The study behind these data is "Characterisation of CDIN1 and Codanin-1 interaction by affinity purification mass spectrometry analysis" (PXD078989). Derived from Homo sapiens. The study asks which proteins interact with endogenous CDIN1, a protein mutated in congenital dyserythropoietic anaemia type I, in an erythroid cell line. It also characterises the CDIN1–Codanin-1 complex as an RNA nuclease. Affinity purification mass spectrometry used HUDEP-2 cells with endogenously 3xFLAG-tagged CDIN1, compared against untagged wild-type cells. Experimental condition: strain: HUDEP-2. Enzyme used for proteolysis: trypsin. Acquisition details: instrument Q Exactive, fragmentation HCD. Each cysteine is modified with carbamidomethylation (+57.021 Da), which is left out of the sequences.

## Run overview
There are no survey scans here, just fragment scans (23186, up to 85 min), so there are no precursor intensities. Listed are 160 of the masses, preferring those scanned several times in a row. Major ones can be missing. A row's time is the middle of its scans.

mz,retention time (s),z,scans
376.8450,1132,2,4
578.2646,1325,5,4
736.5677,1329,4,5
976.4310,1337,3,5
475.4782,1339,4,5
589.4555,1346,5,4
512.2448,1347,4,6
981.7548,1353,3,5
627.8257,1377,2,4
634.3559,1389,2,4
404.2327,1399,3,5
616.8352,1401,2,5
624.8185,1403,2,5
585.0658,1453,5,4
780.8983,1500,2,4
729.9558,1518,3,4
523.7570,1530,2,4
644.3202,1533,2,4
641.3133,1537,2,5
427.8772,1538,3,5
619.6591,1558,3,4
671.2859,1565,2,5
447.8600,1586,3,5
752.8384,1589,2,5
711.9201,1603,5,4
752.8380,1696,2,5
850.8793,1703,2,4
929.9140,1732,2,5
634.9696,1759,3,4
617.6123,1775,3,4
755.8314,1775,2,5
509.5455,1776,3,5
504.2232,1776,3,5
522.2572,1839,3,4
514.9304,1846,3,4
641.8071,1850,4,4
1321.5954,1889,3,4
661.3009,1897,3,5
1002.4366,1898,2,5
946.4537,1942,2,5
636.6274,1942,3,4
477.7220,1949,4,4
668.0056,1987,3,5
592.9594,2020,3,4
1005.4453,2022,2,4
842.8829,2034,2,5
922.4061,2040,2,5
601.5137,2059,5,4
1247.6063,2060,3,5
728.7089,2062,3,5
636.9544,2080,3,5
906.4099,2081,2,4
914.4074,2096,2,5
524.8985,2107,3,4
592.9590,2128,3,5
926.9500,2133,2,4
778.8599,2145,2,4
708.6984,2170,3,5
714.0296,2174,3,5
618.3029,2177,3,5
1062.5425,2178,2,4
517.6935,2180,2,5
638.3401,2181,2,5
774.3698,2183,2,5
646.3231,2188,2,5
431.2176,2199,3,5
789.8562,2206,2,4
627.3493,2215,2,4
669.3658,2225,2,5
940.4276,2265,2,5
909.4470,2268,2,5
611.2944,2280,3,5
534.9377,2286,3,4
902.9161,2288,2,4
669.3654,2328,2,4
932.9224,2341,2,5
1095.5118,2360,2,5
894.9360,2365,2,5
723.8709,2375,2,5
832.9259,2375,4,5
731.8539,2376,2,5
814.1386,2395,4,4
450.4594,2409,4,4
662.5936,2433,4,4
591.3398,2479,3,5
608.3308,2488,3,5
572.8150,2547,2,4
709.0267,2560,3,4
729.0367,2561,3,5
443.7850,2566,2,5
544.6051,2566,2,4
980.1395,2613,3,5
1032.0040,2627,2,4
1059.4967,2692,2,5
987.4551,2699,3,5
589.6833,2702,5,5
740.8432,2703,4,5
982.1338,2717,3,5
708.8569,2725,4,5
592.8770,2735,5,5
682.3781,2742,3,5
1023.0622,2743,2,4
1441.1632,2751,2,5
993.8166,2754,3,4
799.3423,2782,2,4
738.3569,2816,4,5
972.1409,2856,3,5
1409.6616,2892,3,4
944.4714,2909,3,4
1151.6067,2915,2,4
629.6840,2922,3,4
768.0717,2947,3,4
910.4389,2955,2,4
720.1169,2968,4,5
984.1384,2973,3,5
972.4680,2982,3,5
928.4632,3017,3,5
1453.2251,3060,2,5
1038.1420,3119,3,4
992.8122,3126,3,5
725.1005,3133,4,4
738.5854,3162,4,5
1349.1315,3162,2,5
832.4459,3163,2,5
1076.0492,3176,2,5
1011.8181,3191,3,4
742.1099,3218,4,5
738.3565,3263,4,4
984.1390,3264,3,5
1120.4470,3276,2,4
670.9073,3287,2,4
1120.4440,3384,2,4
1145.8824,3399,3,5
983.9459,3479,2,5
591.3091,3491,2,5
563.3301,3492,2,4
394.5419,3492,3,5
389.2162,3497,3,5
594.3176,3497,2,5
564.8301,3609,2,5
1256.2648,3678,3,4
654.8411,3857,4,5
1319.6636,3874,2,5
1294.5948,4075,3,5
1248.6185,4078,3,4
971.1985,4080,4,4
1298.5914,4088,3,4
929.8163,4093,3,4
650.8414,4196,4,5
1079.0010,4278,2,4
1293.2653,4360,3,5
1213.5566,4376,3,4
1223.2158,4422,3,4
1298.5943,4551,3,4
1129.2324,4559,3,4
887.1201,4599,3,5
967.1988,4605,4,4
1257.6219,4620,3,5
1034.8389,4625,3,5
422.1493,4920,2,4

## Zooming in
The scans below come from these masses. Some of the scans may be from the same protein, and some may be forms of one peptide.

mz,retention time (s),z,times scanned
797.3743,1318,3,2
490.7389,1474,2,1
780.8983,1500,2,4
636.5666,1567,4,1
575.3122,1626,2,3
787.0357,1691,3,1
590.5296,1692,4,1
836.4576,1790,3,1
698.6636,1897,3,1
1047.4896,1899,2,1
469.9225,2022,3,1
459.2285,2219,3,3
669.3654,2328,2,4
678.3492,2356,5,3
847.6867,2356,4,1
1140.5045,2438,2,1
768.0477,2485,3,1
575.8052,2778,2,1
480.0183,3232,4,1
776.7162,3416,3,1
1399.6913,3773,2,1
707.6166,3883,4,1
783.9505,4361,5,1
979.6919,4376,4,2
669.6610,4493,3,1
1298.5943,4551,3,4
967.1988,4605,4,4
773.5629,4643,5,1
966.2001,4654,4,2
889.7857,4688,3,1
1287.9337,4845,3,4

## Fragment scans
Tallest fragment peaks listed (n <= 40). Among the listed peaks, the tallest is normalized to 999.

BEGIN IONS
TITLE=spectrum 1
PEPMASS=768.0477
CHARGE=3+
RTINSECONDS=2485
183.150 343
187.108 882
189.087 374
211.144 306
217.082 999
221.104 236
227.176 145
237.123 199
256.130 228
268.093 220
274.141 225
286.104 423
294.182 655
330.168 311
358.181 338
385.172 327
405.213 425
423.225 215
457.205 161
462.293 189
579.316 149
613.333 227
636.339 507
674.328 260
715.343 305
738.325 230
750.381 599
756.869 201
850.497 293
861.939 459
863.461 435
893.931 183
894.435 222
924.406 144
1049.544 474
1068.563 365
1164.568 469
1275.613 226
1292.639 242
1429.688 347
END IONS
Sequences that fit:
* SVSELPIM[Oxidation]HQDWLNGK[Formyl]EFK - 0.85
Peak labels: int. SE 217.082; b2 187.108; y2 294.182; y6 750.381; y5 636.339; y8 1049.544; y9 1164.568; y14-CH4SO^2 861.939; y7 863.461; y3-H2O 405.213; int. SE-CO 189.087; y11 1429.688; int. LP-CO 183.150; int. PIM[Oxidation] 358.181; b4-H2O 385.172; int. SEL 330.168; int. LP 211.144; y11^2 715.343; y10 1292.639; int. PIM[Oxidation]HQD 738.325; b3-H2O 256.130; y10-NH3 1275.613; b3 274.141; y14^2 iso1 894.435; y3 423.225; y14^2 893.931; int. NGK[Formyl]E 457.205; y4 579.316

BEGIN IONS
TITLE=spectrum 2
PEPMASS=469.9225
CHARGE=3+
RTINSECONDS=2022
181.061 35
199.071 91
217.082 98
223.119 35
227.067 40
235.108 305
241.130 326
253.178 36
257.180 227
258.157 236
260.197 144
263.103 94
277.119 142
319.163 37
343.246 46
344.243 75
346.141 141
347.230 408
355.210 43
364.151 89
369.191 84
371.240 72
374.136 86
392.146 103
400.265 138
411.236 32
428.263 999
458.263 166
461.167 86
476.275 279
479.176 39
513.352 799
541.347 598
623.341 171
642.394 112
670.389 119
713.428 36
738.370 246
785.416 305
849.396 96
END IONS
Sequences that fit:
* TRLGLEDFESLK - 0.99
Source protein: Serine/threonine-protein kinase 38 (STK38, Q15208)
Peak labels: b4 428.263; a5 513.352; b5 541.347; y3 347.230; b2-NH3 241.130; int. DF-CO 235.108; b7 785.416; y4 476.275; y6 738.370; b2 258.157; y5 623.341; y4-H2O 458.263; y2 260.197; int. FE 277.119; int. FES-H2O 346.141; a4 400.265; b6 670.389; a6 642.394; int. EDF 392.146; int. ES 217.082; y7-H2O 849.396; int. DF 263.103; int. ES-H2O 199.071; int. FES 364.151; int. EDF-H2O 374.136; b3 371.240; a3 343.246; int. DFES 479.176; b4-NH3 411.236

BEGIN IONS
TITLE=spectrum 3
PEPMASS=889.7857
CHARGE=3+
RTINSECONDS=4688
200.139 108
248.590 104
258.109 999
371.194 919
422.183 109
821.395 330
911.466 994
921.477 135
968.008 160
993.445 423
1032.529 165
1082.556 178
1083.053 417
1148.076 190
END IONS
Sequences that fit: no confident match

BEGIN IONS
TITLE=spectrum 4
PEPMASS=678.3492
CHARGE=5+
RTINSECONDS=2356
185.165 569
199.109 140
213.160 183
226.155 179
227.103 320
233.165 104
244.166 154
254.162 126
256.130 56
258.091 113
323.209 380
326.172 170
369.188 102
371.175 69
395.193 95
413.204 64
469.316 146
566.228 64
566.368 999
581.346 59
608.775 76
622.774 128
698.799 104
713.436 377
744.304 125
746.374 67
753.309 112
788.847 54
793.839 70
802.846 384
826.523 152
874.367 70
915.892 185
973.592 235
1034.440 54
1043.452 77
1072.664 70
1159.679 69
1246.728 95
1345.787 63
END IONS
Sequences that fit:
* IVPRDCGCKPCICTVPEVSSVFIFPPKPK - 0.90
Peak labels: y5 566.368; a2 185.165; int. PPK 323.209; y6 713.436; int. PE 227.103; y8 973.592; b2 213.160; y2-H2O 226.155; int. VPE 326.172; y2 244.166; y7 826.523; y4 469.316; int. PE-CO 199.109; int. PR 254.162; int. PC 258.091; int. PRD 369.188; y11 1246.728; b10^3 395.193; y9 1072.664; y10 1159.679; int. PCI 371.175; int. PEVS 413.204; y12 1345.787; b5 581.346

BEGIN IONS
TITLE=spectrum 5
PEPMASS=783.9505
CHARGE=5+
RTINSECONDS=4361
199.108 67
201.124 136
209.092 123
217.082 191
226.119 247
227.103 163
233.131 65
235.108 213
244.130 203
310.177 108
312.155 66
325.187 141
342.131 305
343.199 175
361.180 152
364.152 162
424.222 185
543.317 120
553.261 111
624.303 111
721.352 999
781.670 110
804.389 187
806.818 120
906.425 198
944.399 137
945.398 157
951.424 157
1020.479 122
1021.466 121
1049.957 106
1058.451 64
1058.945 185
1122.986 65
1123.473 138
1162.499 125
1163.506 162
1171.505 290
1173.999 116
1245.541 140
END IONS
Sequences that fit:
* DKVSLTCM[Oxidation]ITDFFPEDITVEWQWNGQPAENYK + a calcium ion in place of two protons (+37.947 Da) (site open) - 0.90
Peak labels: y6 721.352; int. PED 342.131; y19^2 1171.505; b2-H2O 226.119; b2 244.130; y8 906.425; int. TD 217.082; b7 804.389; y3 424.222; b3 343.199; b2-NH3 227.103; int. TDF 364.152; b8 951.424; y6^2 361.180; b3-H2O 325.187; y15^2 944.399; int. SL 201.124; y19-H2O^2 1162.499; y9 1020.479; b5 543.317; y4 553.261; y5 624.303; y2 310.177; y17-NH3^2 1049.957; y18^2 1122.986; y17^2 1058.451

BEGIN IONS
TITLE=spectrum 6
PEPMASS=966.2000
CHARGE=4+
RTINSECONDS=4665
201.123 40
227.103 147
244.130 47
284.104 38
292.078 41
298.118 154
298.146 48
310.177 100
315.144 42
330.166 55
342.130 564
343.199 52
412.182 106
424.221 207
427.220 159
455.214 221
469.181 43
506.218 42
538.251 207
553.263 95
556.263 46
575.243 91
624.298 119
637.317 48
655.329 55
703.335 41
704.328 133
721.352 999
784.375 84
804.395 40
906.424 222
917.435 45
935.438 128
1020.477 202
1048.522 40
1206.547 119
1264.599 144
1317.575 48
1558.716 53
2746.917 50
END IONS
Against scan 5, this peptide measures about 53.95 Da lighter. The peaks in common include that scan's b7, y2, y3, y4, y5, y6, y8 and y9.
Sequences that fit:
* DKVSLTCMITDFFPEDITVEWQWNGQPAENYK - 0.90
Peak labels: y6 721.352; int. PED 342.130; y8 906.424; int. PEDI 455.214; y3 424.221; y9 1020.477; b2-NH3 227.103; b11 1264.599; y6-NH3 704.328; b8 935.438; y10 1206.547; y5 624.298; int. PAEN 412.182; y2 310.177; y4 553.263; int. PEDITV 655.329; int. ITD 330.166; b13 1558.716; b3 343.199; y11-NH3 1317.575; b2 244.130; int. PEDIT 556.263; b8-H2O 917.435; int. WQ 315.144; int. CM 292.078; y6-H2O 703.335; int. SL 201.123; b7 804.395; b9 1048.522

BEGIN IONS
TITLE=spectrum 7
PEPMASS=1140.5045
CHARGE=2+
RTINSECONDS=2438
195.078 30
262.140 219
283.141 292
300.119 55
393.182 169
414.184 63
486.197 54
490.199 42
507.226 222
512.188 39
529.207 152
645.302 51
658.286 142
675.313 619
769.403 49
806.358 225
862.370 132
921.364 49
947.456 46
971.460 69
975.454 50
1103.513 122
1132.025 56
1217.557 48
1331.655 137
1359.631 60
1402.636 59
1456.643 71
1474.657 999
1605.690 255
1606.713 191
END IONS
Sequences that fit:
* [Acetyl]-STSWSDRLQNAADMPANMDK - 0.99
Source protein: Cytosolic purine 5'-nucleotidase (NT5C2, P49902)
Peak labels: b13 1474.657; y6 675.313; int. PAN 283.141; b14 1605.690; y7 806.358; y4 507.226; y2 262.140; y3 393.182; int. PANMD 529.207; y6-NH3 658.286; b7 862.370; b9 1103.513; b13-H2O 1456.643; int. MPAN 414.184; b12 1359.631; b3-H2O 300.119; b4-H2O 486.197; b8 975.454; b10 1217.557; a8 947.456; y4-NH3 490.199

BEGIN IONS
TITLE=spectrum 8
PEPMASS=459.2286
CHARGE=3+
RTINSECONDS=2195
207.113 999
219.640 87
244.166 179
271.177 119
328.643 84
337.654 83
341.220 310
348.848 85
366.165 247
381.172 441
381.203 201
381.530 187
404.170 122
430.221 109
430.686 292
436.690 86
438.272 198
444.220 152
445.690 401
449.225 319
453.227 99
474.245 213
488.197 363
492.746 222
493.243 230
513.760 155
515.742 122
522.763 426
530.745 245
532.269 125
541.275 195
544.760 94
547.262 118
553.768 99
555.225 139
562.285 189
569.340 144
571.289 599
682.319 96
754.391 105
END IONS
Sequences that fit:
* SFPPPGPAEGLLR with a calcium ion in place of two protons (+37.947 Da); the site is not settled - 0.40
Source protein: Methylosome subunit pICln (CLNS1A, P54105), if the peptide is right
Peak labels: a2 207.113; y11^2 571.289; y10^2 522.763; y11-H2O^2 562.285; y10-H2O^2 513.760; y2-NH3 271.177; parent-H2O^3 453.227

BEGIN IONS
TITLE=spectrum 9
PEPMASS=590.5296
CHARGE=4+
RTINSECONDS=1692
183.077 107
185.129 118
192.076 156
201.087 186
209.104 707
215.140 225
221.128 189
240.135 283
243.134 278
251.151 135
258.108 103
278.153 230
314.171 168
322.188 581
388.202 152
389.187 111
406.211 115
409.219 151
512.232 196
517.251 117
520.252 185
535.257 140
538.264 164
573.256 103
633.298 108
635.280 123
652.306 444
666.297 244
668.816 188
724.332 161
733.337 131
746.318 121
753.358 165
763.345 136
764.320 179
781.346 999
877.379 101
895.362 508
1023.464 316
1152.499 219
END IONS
Sequences that fit:
* AHLSENELEALEKNDMEQMK - 0.99
Source protein: RNA-binding protein 10 (RBM10, P98175)
Peak labels: b7 781.346; b2 209.104; b3 322.188; y7 895.362; b6 652.306; b9 1023.464; int. EL 243.134; y5 666.297; y2 278.153; int. EL-CO 215.140; y9 1152.499; b9^2 512.232; b12^2 668.816; int. EA 201.087; b5-H2O 520.252; b7-NH3 764.320; int. LEA 314.171; b5 538.264; y12-H2O^2 724.332; y3-H2O 388.202; b4 409.219; y4 535.257; y19^3 763.345; int. HL 251.151; y12^2 733.337; b6-NH3 635.280; int. AL 185.129; y4-H2O 517.251; y3 406.211; y3-NH3 389.187; y10^2 633.298; int. EA-H2O 183.077; int. EQ 258.108

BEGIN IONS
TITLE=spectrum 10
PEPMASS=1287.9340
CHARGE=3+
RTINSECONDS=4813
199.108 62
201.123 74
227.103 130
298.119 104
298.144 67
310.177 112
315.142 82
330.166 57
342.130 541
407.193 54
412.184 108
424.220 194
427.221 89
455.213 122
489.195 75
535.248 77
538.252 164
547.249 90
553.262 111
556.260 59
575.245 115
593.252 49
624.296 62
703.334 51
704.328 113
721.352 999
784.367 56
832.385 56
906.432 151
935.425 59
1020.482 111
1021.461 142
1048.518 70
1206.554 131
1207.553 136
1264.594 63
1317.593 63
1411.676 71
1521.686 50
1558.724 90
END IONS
Same neutral mass as scan 6, in a different charge state, but 2 min later. The peaks in common include scan 6's y2, y3, y4, y5, y6, y8, y9 and y10.
Sequences that fit:
* DKVSLTCMITDFFPEDITVEWQWNGQPAENYK - 0.90
Peak labels: y6 721.352; int. PED 342.130; y3 424.220; y8 906.432; y10 iso1 1207.553; y10 1206.554; b2-NH3 227.103; int. PEDI 455.213; int. PAENY 575.245; y6-NH3 704.328; y2 310.177; y4 553.262; y9 1020.482; int. PAEN 412.184; b13 1558.724; y4-H2O 535.248; int. FPED 489.195; int. SL 201.123; b9 1048.518; b11 1264.594; y11-NH3 1317.593; y5 624.296; b8 935.425; int. PEDIT 556.260; int. ITD 330.166; y7-NH3 832.385; y3-NH3 407.193

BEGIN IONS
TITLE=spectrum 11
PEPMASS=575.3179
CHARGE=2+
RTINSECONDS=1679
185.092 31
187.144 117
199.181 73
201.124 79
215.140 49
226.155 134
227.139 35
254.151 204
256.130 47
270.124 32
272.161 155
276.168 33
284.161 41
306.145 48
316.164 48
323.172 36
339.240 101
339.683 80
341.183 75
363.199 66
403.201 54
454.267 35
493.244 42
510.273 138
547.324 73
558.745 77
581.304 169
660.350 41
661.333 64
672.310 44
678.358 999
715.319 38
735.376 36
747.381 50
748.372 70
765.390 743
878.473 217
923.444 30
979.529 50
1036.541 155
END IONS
Sequences that fit:
* LGTLSPAFSTR - 0.99
Source protein: Staphylococcal nuclease domain-containing protein 1 (SND1, Q7KZF4)
Peak labels: y6 678.358; y7 765.390; y8 878.473; b3-H2O 254.151; y5 581.304; y10 1036.541; b3 272.161; y4 510.273; int. TL-CO 187.144; y6^2 339.683; int. LS 201.124; y7-NH3 748.372; y3 363.199; y6-NH3 661.333; int. SPAF 403.201; y9 979.529; y7-H2O 747.381; int. TL 215.140; int. PAF 316.164; int. AFS 306.145; int. SPA 256.130; y4-NH3 493.244; y6-H2O 660.350; b5-H2O 454.267; y2 276.168; int. SP 185.092

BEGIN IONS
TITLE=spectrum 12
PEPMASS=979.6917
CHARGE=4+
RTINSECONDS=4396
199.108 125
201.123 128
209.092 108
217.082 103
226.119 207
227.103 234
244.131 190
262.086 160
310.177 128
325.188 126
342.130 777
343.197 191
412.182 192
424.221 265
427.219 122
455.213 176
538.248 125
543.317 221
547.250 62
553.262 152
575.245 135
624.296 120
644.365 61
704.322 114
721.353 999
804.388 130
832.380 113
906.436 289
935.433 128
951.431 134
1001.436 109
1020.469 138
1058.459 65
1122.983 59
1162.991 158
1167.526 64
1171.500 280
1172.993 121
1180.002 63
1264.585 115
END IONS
Same neutral mass as scan 5, at another charge. A modification may sit on another residue here, which would move the fragments between the two sites. The peaks in common include that scan's y4, y5, y6, y8, y9, y17^2, y18^2 and y19^2.
Sequences that fit:
* DKVSLTCM[Oxidation]ITDFFPEDITVEWQWNGQPAENYK plus a potassium ion in place of a proton (+37.956 Da), site not determined - 0.65
* DKVSLTCMITDFFP[Oxidation]EDITVEWQWNGQPAENYK with a potassium ion in place of a proton (+37.956 Da) (unlocalised) - 0.10
* DKVSLTCMITDFFPEDITVEWQW[Oxidation]NGQPAENYK with a potassium ion in place of a proton (+37.956 Da) (unlocalised) - 0.05
* DKVSLTCMITDFFPEDITVEW[Oxidation]QWNGQPAENYK plus a potassium ion in place of a proton (+37.956 Da), site not determined - 0.05
Too few site-determining ions to place the modification firmly.
Peak labels (top candidate): y6 721.353; int. PED 342.130; y8 906.436; y19^2 1171.500; y3 424.221; b2-NH3 227.103; b5 543.317; b2-H2O 226.119; int. PAEN 412.182; b3 343.197; b2 244.131; int. PEDI 455.213; int. TC 262.086; y19-NH3^2 1162.991; y4 553.262; y9 1020.469; int. PAENY 575.245; b8 951.431; b7 804.388; int. SL 201.123; y2 310.177; b3-H2O 325.188; y5 624.296; y6-NH3 704.322; y7-NH3 832.380; int. TD 217.082; y17^2 1058.459; b6 644.365; y18^2 1122.983

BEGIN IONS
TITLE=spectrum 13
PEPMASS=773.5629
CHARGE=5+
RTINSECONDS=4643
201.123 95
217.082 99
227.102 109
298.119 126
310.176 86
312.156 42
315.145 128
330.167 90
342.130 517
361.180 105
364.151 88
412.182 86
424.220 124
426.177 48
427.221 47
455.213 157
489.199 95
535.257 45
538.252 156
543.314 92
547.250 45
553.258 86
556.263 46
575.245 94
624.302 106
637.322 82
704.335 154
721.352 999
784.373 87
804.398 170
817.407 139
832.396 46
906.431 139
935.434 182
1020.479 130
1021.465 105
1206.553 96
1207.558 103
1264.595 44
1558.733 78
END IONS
Sequences that fit:
* DKVSLTCMITDFFPEDITVEWQWNGQPAENYK with an M+2 precursor - 0.85
Peak labels: y6 721.352; int. PED 342.130; b8 935.434; b7 804.398; int. PEDI 455.213; y8 906.431; y9 1020.479; int. WQ 315.145; y3 424.220; b2-NH3 227.102; y5 624.302; y6^2 361.180; y10 iso1 1207.558; int. TD 217.082; y10 1206.553; int. FPED 489.199; int. SL 201.123; int. PAENY 575.245; b5 543.314; int. ITD 330.167; int. TDF 364.151; y4 553.258; int. PAEN 412.182; y2 310.176; b13 1558.733; int. PEDIT 556.263; y4-H2O 535.257; b11 1264.595; int. ITD-H2O 312.156

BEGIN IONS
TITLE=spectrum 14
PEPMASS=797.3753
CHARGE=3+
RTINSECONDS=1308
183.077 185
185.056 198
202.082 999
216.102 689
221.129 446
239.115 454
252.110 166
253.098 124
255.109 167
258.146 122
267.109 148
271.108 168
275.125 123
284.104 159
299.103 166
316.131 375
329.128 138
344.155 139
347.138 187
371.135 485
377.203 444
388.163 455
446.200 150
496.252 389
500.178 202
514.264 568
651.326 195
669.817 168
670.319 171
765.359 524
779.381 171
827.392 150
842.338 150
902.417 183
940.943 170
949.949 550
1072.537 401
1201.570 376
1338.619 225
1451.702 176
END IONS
Sequences that fit: none found

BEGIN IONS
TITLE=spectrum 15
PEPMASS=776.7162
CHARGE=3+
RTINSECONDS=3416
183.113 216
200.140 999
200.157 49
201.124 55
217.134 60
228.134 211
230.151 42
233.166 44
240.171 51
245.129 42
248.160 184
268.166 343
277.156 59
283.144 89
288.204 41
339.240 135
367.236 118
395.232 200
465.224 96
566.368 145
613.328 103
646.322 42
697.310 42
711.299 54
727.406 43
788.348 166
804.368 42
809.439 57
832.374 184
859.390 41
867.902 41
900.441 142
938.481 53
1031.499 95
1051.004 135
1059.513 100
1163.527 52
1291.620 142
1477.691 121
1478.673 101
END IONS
Sequences that fit:
* NLPGLVQEGEPFSEEATLFTK plus a sodium ion in place of a proton (+21.982 Da), site not determined - 0.40
Source protein: Staphylococcal nuclease domain-containing protein 1 (SND1, Q7KZF4), if the peptide is right
Peak labels: a2 200.140; int. LPG 268.166; b2 228.134; y3 395.232; y2 248.160; y11 1291.620; y19^2 1051.004; y13 1477.691; int. PGLV 367.236; int. PF-CO 217.134; y7 809.439; int. PF 245.129; y2-H2O 230.151; y11^2 646.322; y15-NH3^2 859.390; y15^2 867.902

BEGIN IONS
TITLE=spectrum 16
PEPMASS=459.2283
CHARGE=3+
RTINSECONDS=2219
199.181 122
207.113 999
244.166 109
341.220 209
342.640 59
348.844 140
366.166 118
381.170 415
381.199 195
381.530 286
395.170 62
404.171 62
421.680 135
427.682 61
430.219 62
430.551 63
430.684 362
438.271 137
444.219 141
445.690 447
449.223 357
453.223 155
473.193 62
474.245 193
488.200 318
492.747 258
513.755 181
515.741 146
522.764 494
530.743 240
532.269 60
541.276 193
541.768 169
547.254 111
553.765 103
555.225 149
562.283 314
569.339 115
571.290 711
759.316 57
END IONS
Sequences that fit:
* SFPPPGPAEGLLR with a potassium ion in place of a proton (+37.956 Da) (unlocalised) - 0.30
Source protein: Methylosome subunit pICln (CLNS1A, P54105), if the peptide is right
Peak labels: a2 207.113; y11^2 571.290; y10^2 522.764; y11-H2O^2 562.283; y11^3 381.199; y9^2 474.245; y10-H2O^2 513.755; parent-H2O^3 453.223; y10^3 348.844; y12^3 iso1 430.551; y12^3 430.219

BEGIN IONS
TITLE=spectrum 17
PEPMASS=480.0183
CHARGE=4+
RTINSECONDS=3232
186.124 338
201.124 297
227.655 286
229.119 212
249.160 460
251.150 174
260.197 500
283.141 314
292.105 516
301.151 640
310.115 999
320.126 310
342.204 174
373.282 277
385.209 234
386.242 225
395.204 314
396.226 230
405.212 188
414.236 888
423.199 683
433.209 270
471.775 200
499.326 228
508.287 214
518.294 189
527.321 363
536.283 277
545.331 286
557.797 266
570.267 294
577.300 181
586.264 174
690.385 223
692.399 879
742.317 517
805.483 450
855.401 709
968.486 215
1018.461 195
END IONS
Sequences that fit:
* GKDILYIGDHIFGDILK - 0.99
Source protein: Cytosolic purine 5'-nucleotidase (NT5C2, P49902)
Peak labels: int. GDH 310.115; b4 414.236; y6 692.399; int. IGDH 423.199; b3 301.151; y2 260.197; y7 805.483; b5 527.321; b2 186.124; b3-H2O 283.141; int. FGD 320.126; int. DI-CO 201.124; y5 545.331; y3 373.282; int. IFGD 433.209; y10^2 557.797; b4-H2O 396.226; a5 499.326; a4 386.242; b6 690.385; int. DI 229.119; y8^2 471.775; int. HI 251.150; int. DIL 342.204

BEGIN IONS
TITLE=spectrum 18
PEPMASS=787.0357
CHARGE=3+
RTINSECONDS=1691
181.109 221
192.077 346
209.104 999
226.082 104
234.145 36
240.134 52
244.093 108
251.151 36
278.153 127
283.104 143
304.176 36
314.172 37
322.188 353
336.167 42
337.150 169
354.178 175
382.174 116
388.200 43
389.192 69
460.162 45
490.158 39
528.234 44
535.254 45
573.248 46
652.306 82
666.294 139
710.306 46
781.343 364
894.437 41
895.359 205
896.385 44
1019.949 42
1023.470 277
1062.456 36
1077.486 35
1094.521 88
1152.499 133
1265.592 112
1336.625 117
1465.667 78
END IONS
Same neutral mass as scan 9, at another charge and at about the same time. Recurring here: scan 9's b6, b7, b9, y2, y4, y5, y7 and y9.
Sequences that fit:
* AHLSENELEALEKNDMEQMK - 0.99
Source protein: RNA-binding protein 10 (RBM10, P98175)
Peak labels: b2 209.104; b7 781.343; b3 322.188; b9 1023.470; a2 181.109; y7 895.359; y5 666.294; y9 1152.499; y2 278.153; b12 1336.625; b7-H2O^2 382.174; y10 1265.592; int. EN 244.093; int. EN-H2O 226.082; b10 1094.521; b6 652.306; y12 1465.667; y3-NH3 389.192; y4 535.254; y3-H2O 388.200; b8 894.437; int. NDME 490.158; int. LEA 314.172; int. HL 251.151; b3-H2O 304.176; b10-NH3 1077.486

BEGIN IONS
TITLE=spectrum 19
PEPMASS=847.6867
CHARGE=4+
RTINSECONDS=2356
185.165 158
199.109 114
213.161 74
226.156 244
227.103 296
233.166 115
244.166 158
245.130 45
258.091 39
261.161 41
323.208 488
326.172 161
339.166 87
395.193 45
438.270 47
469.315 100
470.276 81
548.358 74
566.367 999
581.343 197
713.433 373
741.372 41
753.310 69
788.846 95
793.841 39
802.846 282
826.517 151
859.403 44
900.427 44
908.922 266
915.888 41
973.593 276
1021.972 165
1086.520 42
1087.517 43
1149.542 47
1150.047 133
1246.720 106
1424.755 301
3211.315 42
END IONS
The same neutral mass as scan 4, in a different charge state and at about the same time. Shared peaks include that scan's b10^3, y2, y4, y5, y6, y7, y8 and y11.
Sequences that fit:
* IVPRDCGCKPCICTVPEVSSVFIFPPKPK - 0.99
Peak labels: y5 566.367; int. PPK 323.208; y6 713.433; int. PE 227.103; y8 973.593; b15^2 908.922; y2-H2O 226.156; b5 581.343; b17^2 1021.972; int. VPE 326.172; a2 185.165; y2 244.166; y7 826.517; int. FI-CO 233.166; int. PE-CO 199.109; y11 1246.720; y4 469.315; int. FPPK 470.276; b2 213.161; b20-H2O^2 1149.542; b10^3 395.193; int. FP 245.130; b9 iso1 1087.517; b9 1086.520; int. FI 261.161; b6 741.372; int. PC 258.091

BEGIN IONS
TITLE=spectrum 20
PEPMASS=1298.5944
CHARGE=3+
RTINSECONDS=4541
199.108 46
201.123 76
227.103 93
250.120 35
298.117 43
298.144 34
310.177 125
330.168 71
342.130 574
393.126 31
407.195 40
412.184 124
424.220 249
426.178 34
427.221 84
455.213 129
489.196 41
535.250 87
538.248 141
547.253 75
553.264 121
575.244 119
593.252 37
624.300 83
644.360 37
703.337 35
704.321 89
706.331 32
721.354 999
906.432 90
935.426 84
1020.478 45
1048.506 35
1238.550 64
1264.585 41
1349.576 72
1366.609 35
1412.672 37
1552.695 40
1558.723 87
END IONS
Against scan 10, this peptide measures about 31.98 Da heavier. The peaks in common include that scan's b13, y2, y3, y4, y5, y6, y8 and y9. Moved by the same mass: scan 10's y10 to 1238.550.
Sequences that fit:
* DKVSLTCMITDFFPEDITVEWQW[Dioxidation]NGQPAENYK - 0.90
Peak labels: y6 721.354; int. PED 342.130; y3 424.220; int. PEDI 455.213; y2 310.177; int. PAEN 412.184; y4 553.264; int. PAENY 575.244; b2-NH3 227.103; y8 906.432; y6-NH3 704.321; y4-H2O 535.250; b13 1558.723; b8 935.426; y5 624.300; int. SL 201.123; y11-NH3 1349.576; int. ITD 330.168; y10 1238.550; y9 1020.478; b11 1264.585; int. FPED 489.196; y3-NH3 407.195; y12 1552.695; b6 644.360; y6-H2O 703.337; y11 1366.609; b9 1048.506; b12^2 706.331; int. TCM 393.126

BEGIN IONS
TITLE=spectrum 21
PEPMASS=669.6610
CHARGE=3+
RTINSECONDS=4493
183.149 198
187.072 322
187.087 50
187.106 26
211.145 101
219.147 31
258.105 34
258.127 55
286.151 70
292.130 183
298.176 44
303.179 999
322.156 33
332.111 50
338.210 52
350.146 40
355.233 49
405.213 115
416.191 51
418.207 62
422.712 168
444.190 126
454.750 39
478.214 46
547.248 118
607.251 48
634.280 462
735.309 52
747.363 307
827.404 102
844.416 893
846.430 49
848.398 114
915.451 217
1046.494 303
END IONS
Sequences that fit:
* DAAWYQLLMAPLSEDQR - 0.99
Source protein: Importin-8 (IPO8, O15397)
Peak labels: y2 303.179; y7 844.416; y5 634.280; b2 187.072; y6 747.363; y9 1046.494; y8 915.451; int. PL-CO 183.149; int. YQ 292.130; y7^2 422.712; b4 444.190; y4 547.248; int. YQL 405.213; b7 848.398; int. PL 211.145; y2-NH3 286.151; y3 418.207; b6 735.309; a4 416.191; int. SED 332.111; int. QLL 355.233; b5 607.251; int. PLS 298.176; b3 258.105

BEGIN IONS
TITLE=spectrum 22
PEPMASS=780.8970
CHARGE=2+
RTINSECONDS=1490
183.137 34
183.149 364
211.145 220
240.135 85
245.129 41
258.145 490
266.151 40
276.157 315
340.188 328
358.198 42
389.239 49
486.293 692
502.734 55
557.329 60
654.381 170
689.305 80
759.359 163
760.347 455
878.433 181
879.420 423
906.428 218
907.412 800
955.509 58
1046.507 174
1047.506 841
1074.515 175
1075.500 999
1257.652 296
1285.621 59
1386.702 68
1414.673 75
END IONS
Sequences that fit:
* [Carbamyl]-CKVNSGAFPAPIEK - 0.75
Peak labels: b10 1075.500; a10 1047.506; b8 907.412; y4 486.293; y2-H2O 258.145; b7 760.347; a8 879.420; int. PI-CO 183.149; int. PIE 340.188; y2 276.157; int. PI 211.145; y6 654.381; b6 689.305; b13 1414.673; y5 557.329; b12 1285.621; b9^2 502.734; y3 389.239; int. FP 245.129; int. PAP 266.151

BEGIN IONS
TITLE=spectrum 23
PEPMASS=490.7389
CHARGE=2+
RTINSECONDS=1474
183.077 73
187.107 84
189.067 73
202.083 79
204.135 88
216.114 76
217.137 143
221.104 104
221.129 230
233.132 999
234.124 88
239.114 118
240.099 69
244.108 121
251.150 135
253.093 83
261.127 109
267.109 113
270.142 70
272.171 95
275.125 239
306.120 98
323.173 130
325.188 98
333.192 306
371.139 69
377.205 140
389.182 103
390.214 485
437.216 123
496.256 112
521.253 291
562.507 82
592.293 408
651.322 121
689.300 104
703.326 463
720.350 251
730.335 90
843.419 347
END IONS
Sequences that fit:
* M[Oxidation]LQAMGWK - 0.99
Source protein: RNA-binding protein 10 (RBM10, P98175)
Peak labels: a2 233.132; y3 390.214; y6-NH3 703.326; y5 592.293; y2 333.192; y4 521.253; y6 720.350; int. GW 244.108; b2 261.127; b3 389.182; b3-CH4SO 325.188; int. GW-CO 216.114; int. MG 189.067

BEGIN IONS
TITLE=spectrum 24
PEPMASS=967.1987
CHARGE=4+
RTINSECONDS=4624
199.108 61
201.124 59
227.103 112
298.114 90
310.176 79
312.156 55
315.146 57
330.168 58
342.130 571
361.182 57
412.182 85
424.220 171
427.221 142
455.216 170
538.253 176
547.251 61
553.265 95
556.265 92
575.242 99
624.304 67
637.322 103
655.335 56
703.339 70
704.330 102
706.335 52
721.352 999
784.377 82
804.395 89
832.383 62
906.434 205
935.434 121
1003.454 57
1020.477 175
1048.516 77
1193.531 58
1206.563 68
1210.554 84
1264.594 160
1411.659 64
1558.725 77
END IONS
Sequences that fit:
* DKVSLTCMITDFFPEDITVEWQW[Trp->Kynurenin]NGQPAENYK - 0.30
* DKVSLTCMITDFFPEDITVEW[Trp->Kynurenin]QWNGQPAENYK - 0.05
Too few site-determining ions to place the modification firmly.
Peak labels (top candidate): y6 721.352; int. PED 342.130; y8 906.434; y9 1020.477; y3 424.220; int. PEDI 455.216; b11 1264.594; b8 935.434; b2-NH3 227.103; y6-NH3 704.330; y4 553.265; int. PEDIT 556.265; b7 804.395; int. PAEN 412.182; y10 1210.554; y2 310.176; b9 1048.516; b13 1558.725; y6-H2O 703.339; y5 624.304; b12 1411.659; y7-NH3 832.383; int. SL 201.124; y10-NH3 1193.531; int. ITD 330.168; y9-NH3 1003.454; int. WQ 315.146; y6^2 361.182; int. PEDITV 655.335; int. ITD-H2O 312.156; b12^2 706.335

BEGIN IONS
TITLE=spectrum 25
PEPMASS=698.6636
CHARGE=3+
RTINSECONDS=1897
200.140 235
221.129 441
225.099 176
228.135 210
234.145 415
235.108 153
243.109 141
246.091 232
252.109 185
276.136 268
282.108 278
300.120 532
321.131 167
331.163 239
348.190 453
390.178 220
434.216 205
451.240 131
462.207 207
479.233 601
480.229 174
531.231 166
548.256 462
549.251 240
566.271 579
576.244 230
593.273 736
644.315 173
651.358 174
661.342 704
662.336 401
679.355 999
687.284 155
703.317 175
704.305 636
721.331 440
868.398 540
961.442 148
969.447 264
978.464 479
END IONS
Sequences that fit:
* NLNHSLPSDFTFQNMNSK - 0.99
Source protein: Serine/threonine-protein kinase 38 (STK38, Q15208)
Peak labels: b6 679.355; y5 593.273; b6-H2O 661.342; y6-NH3 704.305; b4 479.233; b5 566.271; y7 868.398; int. PSD 300.120; b9 978.464; b5-H2O 548.256; y3 348.190; y6 721.331; y2 234.145; b6-NH3 662.336; int. PSD-H2O 282.108; int. FQ 276.136; y8 969.447; b5-NH3 549.251; y3-NH3 331.163; a2 200.140; int. NM 246.091; y5-NH3 576.244; int. FQN 390.178; b2 228.135; b4-NH3 462.207; int. NH 252.109; int. HS 225.099; y6-H2O 703.317; a6 651.358; b9-NH3 961.442; int. QN 243.109; a4 451.240

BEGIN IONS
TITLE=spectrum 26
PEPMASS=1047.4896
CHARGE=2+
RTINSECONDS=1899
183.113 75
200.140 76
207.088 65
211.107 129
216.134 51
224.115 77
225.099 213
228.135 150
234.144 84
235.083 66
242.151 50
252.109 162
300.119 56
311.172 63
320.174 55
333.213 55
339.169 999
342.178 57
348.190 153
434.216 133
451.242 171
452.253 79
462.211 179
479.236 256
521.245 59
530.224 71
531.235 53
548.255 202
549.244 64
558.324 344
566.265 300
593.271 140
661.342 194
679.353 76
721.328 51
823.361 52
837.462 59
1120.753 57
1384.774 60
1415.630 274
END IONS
Same neutral mass as scan 25, in a different charge state and at about the same time. Shared peaks include scan 25's b2, b4, b5, b6, y2, y3, y5 and y6.
Sequences that fit:
* NLNHSLPSDFTFQNMNSK - 0.98
Source protein: Serine/threonine-protein kinase 38 (STK38, Q15208)
Peak labels: b5 566.265; y12 1415.630; b4 479.236; int. HS 225.099; b5-H2O 548.255; b6-H2O 661.342; b4-NH3 462.211; a4 451.242; int. NH 252.109; y3 348.190; b2 228.135; y5 593.271; b2-NH3 211.107; y2 234.144; int. NH-CO 224.115; b6 679.353; a2 200.140; int. HS-H2O 207.088; b5-NH3 549.244; b3 342.178; int. PSD 300.119; y6 721.328; y2-H2O 216.134

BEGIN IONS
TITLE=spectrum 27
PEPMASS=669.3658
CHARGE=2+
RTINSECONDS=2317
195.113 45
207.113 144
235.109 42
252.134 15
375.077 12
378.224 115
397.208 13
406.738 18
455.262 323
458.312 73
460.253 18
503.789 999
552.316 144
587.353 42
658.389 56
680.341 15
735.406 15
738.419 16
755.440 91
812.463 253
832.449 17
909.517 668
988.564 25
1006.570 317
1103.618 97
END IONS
Sequences that fit:
* SFPPPGPAEGLLR - 0.99
Source protein: Methylosome subunit pICln (CLNS1A, P54105)
Peak labels: y10^2 503.789; y9 909.517; y9^2 455.262; y10 1006.570; y8 812.463; y11^2 552.316; a2 207.113; y7^2 378.224; y11 1103.618; y7 755.440; y4 458.312; y6 658.389; int. PP 195.113; y5 587.353; b2 235.109; y10-H2O 988.564; y8^2 406.738; y7-NH3 738.419; int. PPG 252.134; b7 680.341

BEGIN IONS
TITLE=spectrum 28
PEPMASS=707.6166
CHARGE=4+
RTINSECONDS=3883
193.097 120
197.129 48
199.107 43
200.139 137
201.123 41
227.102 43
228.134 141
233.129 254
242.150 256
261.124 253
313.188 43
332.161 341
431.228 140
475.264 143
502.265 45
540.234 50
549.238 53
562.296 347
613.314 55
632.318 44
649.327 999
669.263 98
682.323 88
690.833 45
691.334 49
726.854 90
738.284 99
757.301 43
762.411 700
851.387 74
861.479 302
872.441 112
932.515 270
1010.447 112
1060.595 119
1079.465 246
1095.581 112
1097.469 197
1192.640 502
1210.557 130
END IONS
Sequences that fit:
* NLNPHSTMDSILGALAPYAVLSSSNVR - 0.99
Source protein: RNA-binding protein 10 (RBM10, P98175)
Peak labels: y6 649.327; y7 762.411; y11 1192.640; y5 562.296; b6^2 332.161; y8 861.479; y9 932.515; int. LGA 242.150; int. PY-CO 233.129; int. PY 261.124; b10-H2O 1079.465; b10 1097.469; y4 475.264; b2 228.134; int. PYAV 431.228; a2 200.139; b11 1210.557; b9 1010.447; y10 1095.581; int. PHSTMD 669.263; b13-NH3^2 682.323; b10^2 549.238; b10-H2O^2 540.234; b13^2 iso1 691.334; b13^2 690.833; int. GALA 313.188; int. SI 201.123

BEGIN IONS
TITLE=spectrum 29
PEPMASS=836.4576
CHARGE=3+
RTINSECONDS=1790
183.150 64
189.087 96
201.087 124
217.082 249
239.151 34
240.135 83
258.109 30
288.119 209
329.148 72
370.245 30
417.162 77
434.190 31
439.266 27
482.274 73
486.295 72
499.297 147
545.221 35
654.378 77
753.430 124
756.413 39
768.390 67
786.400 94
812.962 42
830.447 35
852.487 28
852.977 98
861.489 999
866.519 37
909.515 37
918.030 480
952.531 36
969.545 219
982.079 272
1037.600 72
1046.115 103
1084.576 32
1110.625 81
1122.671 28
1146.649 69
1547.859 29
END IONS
Sequences that fit:
* SEAEQKLPLGTRLDQQTLPLGGR - 0.99
Source protein: RNA-binding protein 10 (RBM10, P98175)
Peak labels: y16^2 861.489; y17^2 918.030; y18^2 982.079; b2 217.082; y9 969.545; b3 288.119; y5 499.297; int. EA 201.087; y19^2 1046.115; y16-NH3^2 852.977; a2 189.087; b7 786.400; y20^2 1110.625; b4 417.162; y5-NH3 482.274; int. AEQ 329.148; y19-NH3^2 1037.600; b7-H2O 768.390; y15^2 812.962; y14^2 756.413; y17-NH3^2 909.515; b5 545.221; parent-H2O^3 830.447; y10 1084.576; int. QKL 370.245; int. EQ 258.109; y16-H2O^2 852.487

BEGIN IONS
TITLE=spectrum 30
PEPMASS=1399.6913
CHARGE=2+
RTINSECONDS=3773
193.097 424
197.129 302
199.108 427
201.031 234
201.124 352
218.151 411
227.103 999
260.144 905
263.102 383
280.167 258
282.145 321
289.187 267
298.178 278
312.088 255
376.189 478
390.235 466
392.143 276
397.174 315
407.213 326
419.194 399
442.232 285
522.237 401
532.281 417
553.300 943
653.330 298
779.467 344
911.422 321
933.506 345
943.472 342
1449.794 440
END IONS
Sequences that fit:
* MKFDIFEDYASPTTAAQTLLYTAAK with an M+2 precursor - 0.90
Source protein: Importin-8 (IPO8, O15397)
Peak labels: y5 553.300; b2 260.144; int. FDI 376.189; y4 390.235; y14 1449.794; int. PT 199.108; y2 218.151; b4 522.237; int. YASP 419.194; int. FD 263.102; y2-NH3 201.124; y7 779.467; y18^2 943.472; b3 407.213; b7 911.422; int. PTTAA 442.232; int. FED 392.143; y3 289.187

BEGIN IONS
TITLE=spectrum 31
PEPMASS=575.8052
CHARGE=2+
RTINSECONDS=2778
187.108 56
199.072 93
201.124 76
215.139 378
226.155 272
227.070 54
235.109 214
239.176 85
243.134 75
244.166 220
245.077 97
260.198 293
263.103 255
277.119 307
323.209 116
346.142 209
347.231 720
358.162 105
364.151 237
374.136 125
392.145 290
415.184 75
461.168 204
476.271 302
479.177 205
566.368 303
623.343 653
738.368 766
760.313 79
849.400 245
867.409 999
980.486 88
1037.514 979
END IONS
Relative to scan 2, the neutral mass is about 257.15 Da lighter. Shared peaks include that scan's y2, y3, y4, y5 and y6.
Sequences that fit:
* LGLEDFESLK - 0.99
Source protein: Serine/threonine-protein kinase 38 (STK38, Q15208)
Peak labels: y7 867.409; y9 1037.514; y6 738.368; y3 347.231; y5 623.343; int. LE-CO 215.139; int. FE 277.119; y4 476.271; y2 260.198; int. EDF 392.145; int. DF 263.103; y7-H2O 849.400; int. FES 364.151; int. DF-CO 235.109; int. FES-H2O 346.142; int. DFES 479.177; int. EDF-H2O 374.136; int. LED 358.162; int. ED 245.077; y8 980.486; int. SL 201.124; int. GLED 415.184; int. LE 243.134

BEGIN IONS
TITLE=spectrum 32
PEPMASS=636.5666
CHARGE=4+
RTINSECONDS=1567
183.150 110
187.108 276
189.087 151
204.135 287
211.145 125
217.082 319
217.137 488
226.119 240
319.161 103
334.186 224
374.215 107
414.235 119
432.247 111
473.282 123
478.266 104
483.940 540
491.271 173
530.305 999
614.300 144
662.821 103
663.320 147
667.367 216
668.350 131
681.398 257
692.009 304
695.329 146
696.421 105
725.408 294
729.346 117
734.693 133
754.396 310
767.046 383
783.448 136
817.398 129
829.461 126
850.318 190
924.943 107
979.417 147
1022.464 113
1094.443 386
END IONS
Sequences that fit:
* MLPQAATEDDIRGQLQSHGVQAR + a sodium ion in place of a proton (+21.982 Da) (site open) - 0.40
Source protein: RNA-binding protein 10 (RBM10, P98175), if the peptide is right
Peak labels: y5 530.305; y13^3 483.940; a2 217.137; b10 1094.443; y21^3 767.046; y7 754.396; y19^3 692.009; y13^2 725.408; int. PQ 226.119; y6^2 334.186; y6 667.367; b9 979.417; y20^3 734.693; int. LP 211.145; y4 473.282; int. LP-CO 183.150; y3 374.215

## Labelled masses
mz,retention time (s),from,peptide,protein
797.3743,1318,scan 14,unlabelled,-
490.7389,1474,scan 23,M[Oxidation]LQAMGWK,RBM10
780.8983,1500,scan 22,[Carbamyl]-CKVNSGAFPAPIEK (uncertain),-
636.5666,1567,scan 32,MLPQAATEDDIRGQLQSHGVQAR with a sodium ion in place of a proton (+21.982 Da) (unlocalised) (only a guess),"RBM10, if the peptide is right"
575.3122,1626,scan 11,LGTLSPAFSTR,SND1
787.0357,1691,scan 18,AHLSENELEALEKNDMEQMK,RBM10
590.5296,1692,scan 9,AHLSENELEALEKNDMEQMK,RBM10
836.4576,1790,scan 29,SEAEQKLPLGTRLDQQTLPLGGR,RBM10
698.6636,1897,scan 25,NLNHSLPSDFTFQNMNSK,STK38
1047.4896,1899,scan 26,NLNHSLPSDFTFQNMNSK,STK38
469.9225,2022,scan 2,TRLGLEDFESLK,STK38
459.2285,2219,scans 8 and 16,"SFPPPGPAEGLLR and a calcium ion in place of two protons (+37.947 Da), position not fixed by the fragments (only a guess)","CLNS1A, if the peptide is right"
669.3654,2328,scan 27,SFPPPGPAEGLLR,CLNS1A
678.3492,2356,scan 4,IVPRDCGCKPCICTVPEVSSVFIFPPKPK,-
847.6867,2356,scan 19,IVPRDCGCKPCICTVPEVSSVFIFPPKPK,-
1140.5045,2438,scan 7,[Acetyl]-STSWSDRLQNAADMPANMDK,NT5C2
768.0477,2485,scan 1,SVSELPIM[Oxidation]HQDWLNGK[Formyl]EFK,-
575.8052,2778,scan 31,LGLEDFESLK,STK38
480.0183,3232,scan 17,GKDILYIGDHIFGDILK,NT5C2
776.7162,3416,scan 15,NLPGLVQEGEPFSEEATLFTK with a sodium ion in place of a proton (+21.982 Da) (unlocalised) (only a guess),"SND1, if the peptide is right"
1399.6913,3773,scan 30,MKFDIFEDYASPTTAAQTLLYTAAK with an M+2 precursor,IPO8
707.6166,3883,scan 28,NLNPHSTMDSILGALAPYAVLSSSNVR,RBM10
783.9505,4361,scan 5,DKVSLTCM[Oxidation]ITDFFPEDITVEWQWNGQPAENYK with a calcium ion in place of two protons (+37.947 Da); the site is not settled,-
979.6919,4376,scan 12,DKVSLTCM[Oxidation]ITDFFPEDITVEWQWNGQPAENYK with a potassium ion in place of a proton (+37.956 Da); the site is not settled (site uncertain),-
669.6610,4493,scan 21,DAAWYQLLMAPLSEDQR,IPO8
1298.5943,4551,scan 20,DKVSLTCMITDFFPEDITVEWQW[Dioxidation]NGQPAENYK,-
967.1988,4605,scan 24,DKVSLTCMITDFFPEDITVEWQW[Trp->Kynurenin]NGQPAENYK (only a guess),-
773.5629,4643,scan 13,DKVSLTCMITDFFPEDITVEWQWNGQPAENYK with an M+2 precursor,-
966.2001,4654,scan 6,DKVSLTCMITDFFPEDITVEWQWNGQPAENYK,-
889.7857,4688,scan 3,unlabelled,-
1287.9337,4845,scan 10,DKVSLTCMITDFFPEDITVEWQWNGQPAENYK,-

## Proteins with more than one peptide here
- Scans 2, 25, 26 and 31: 3 peptides of Serine/threonine-protein kinase 38 (STK38, Q15208). These scans cover residues 82-93 and 248-265 of its 465 residues.
- Scans 7 and 17: 2 peptides of Cytosolic purine 5'-nucleotidase (NT5C2, P49902). These scans cover residues 2-21 and 343-359 of its 561 residues.
- Scans 9, 18, 23, 28 and 29: 4 peptides of RNA-binding protein 10 (RBM10, P98175). These scans cover residues 241-263, 306-332, 794-813 and 865-872 of its 930 residues. Scan 32 may belong here too.
- Scans 21 and 30: 2 peptides of Importin-8 (IPO8, O15397). These scans cover residues 379-403 and 972-988 of its 1037 residues.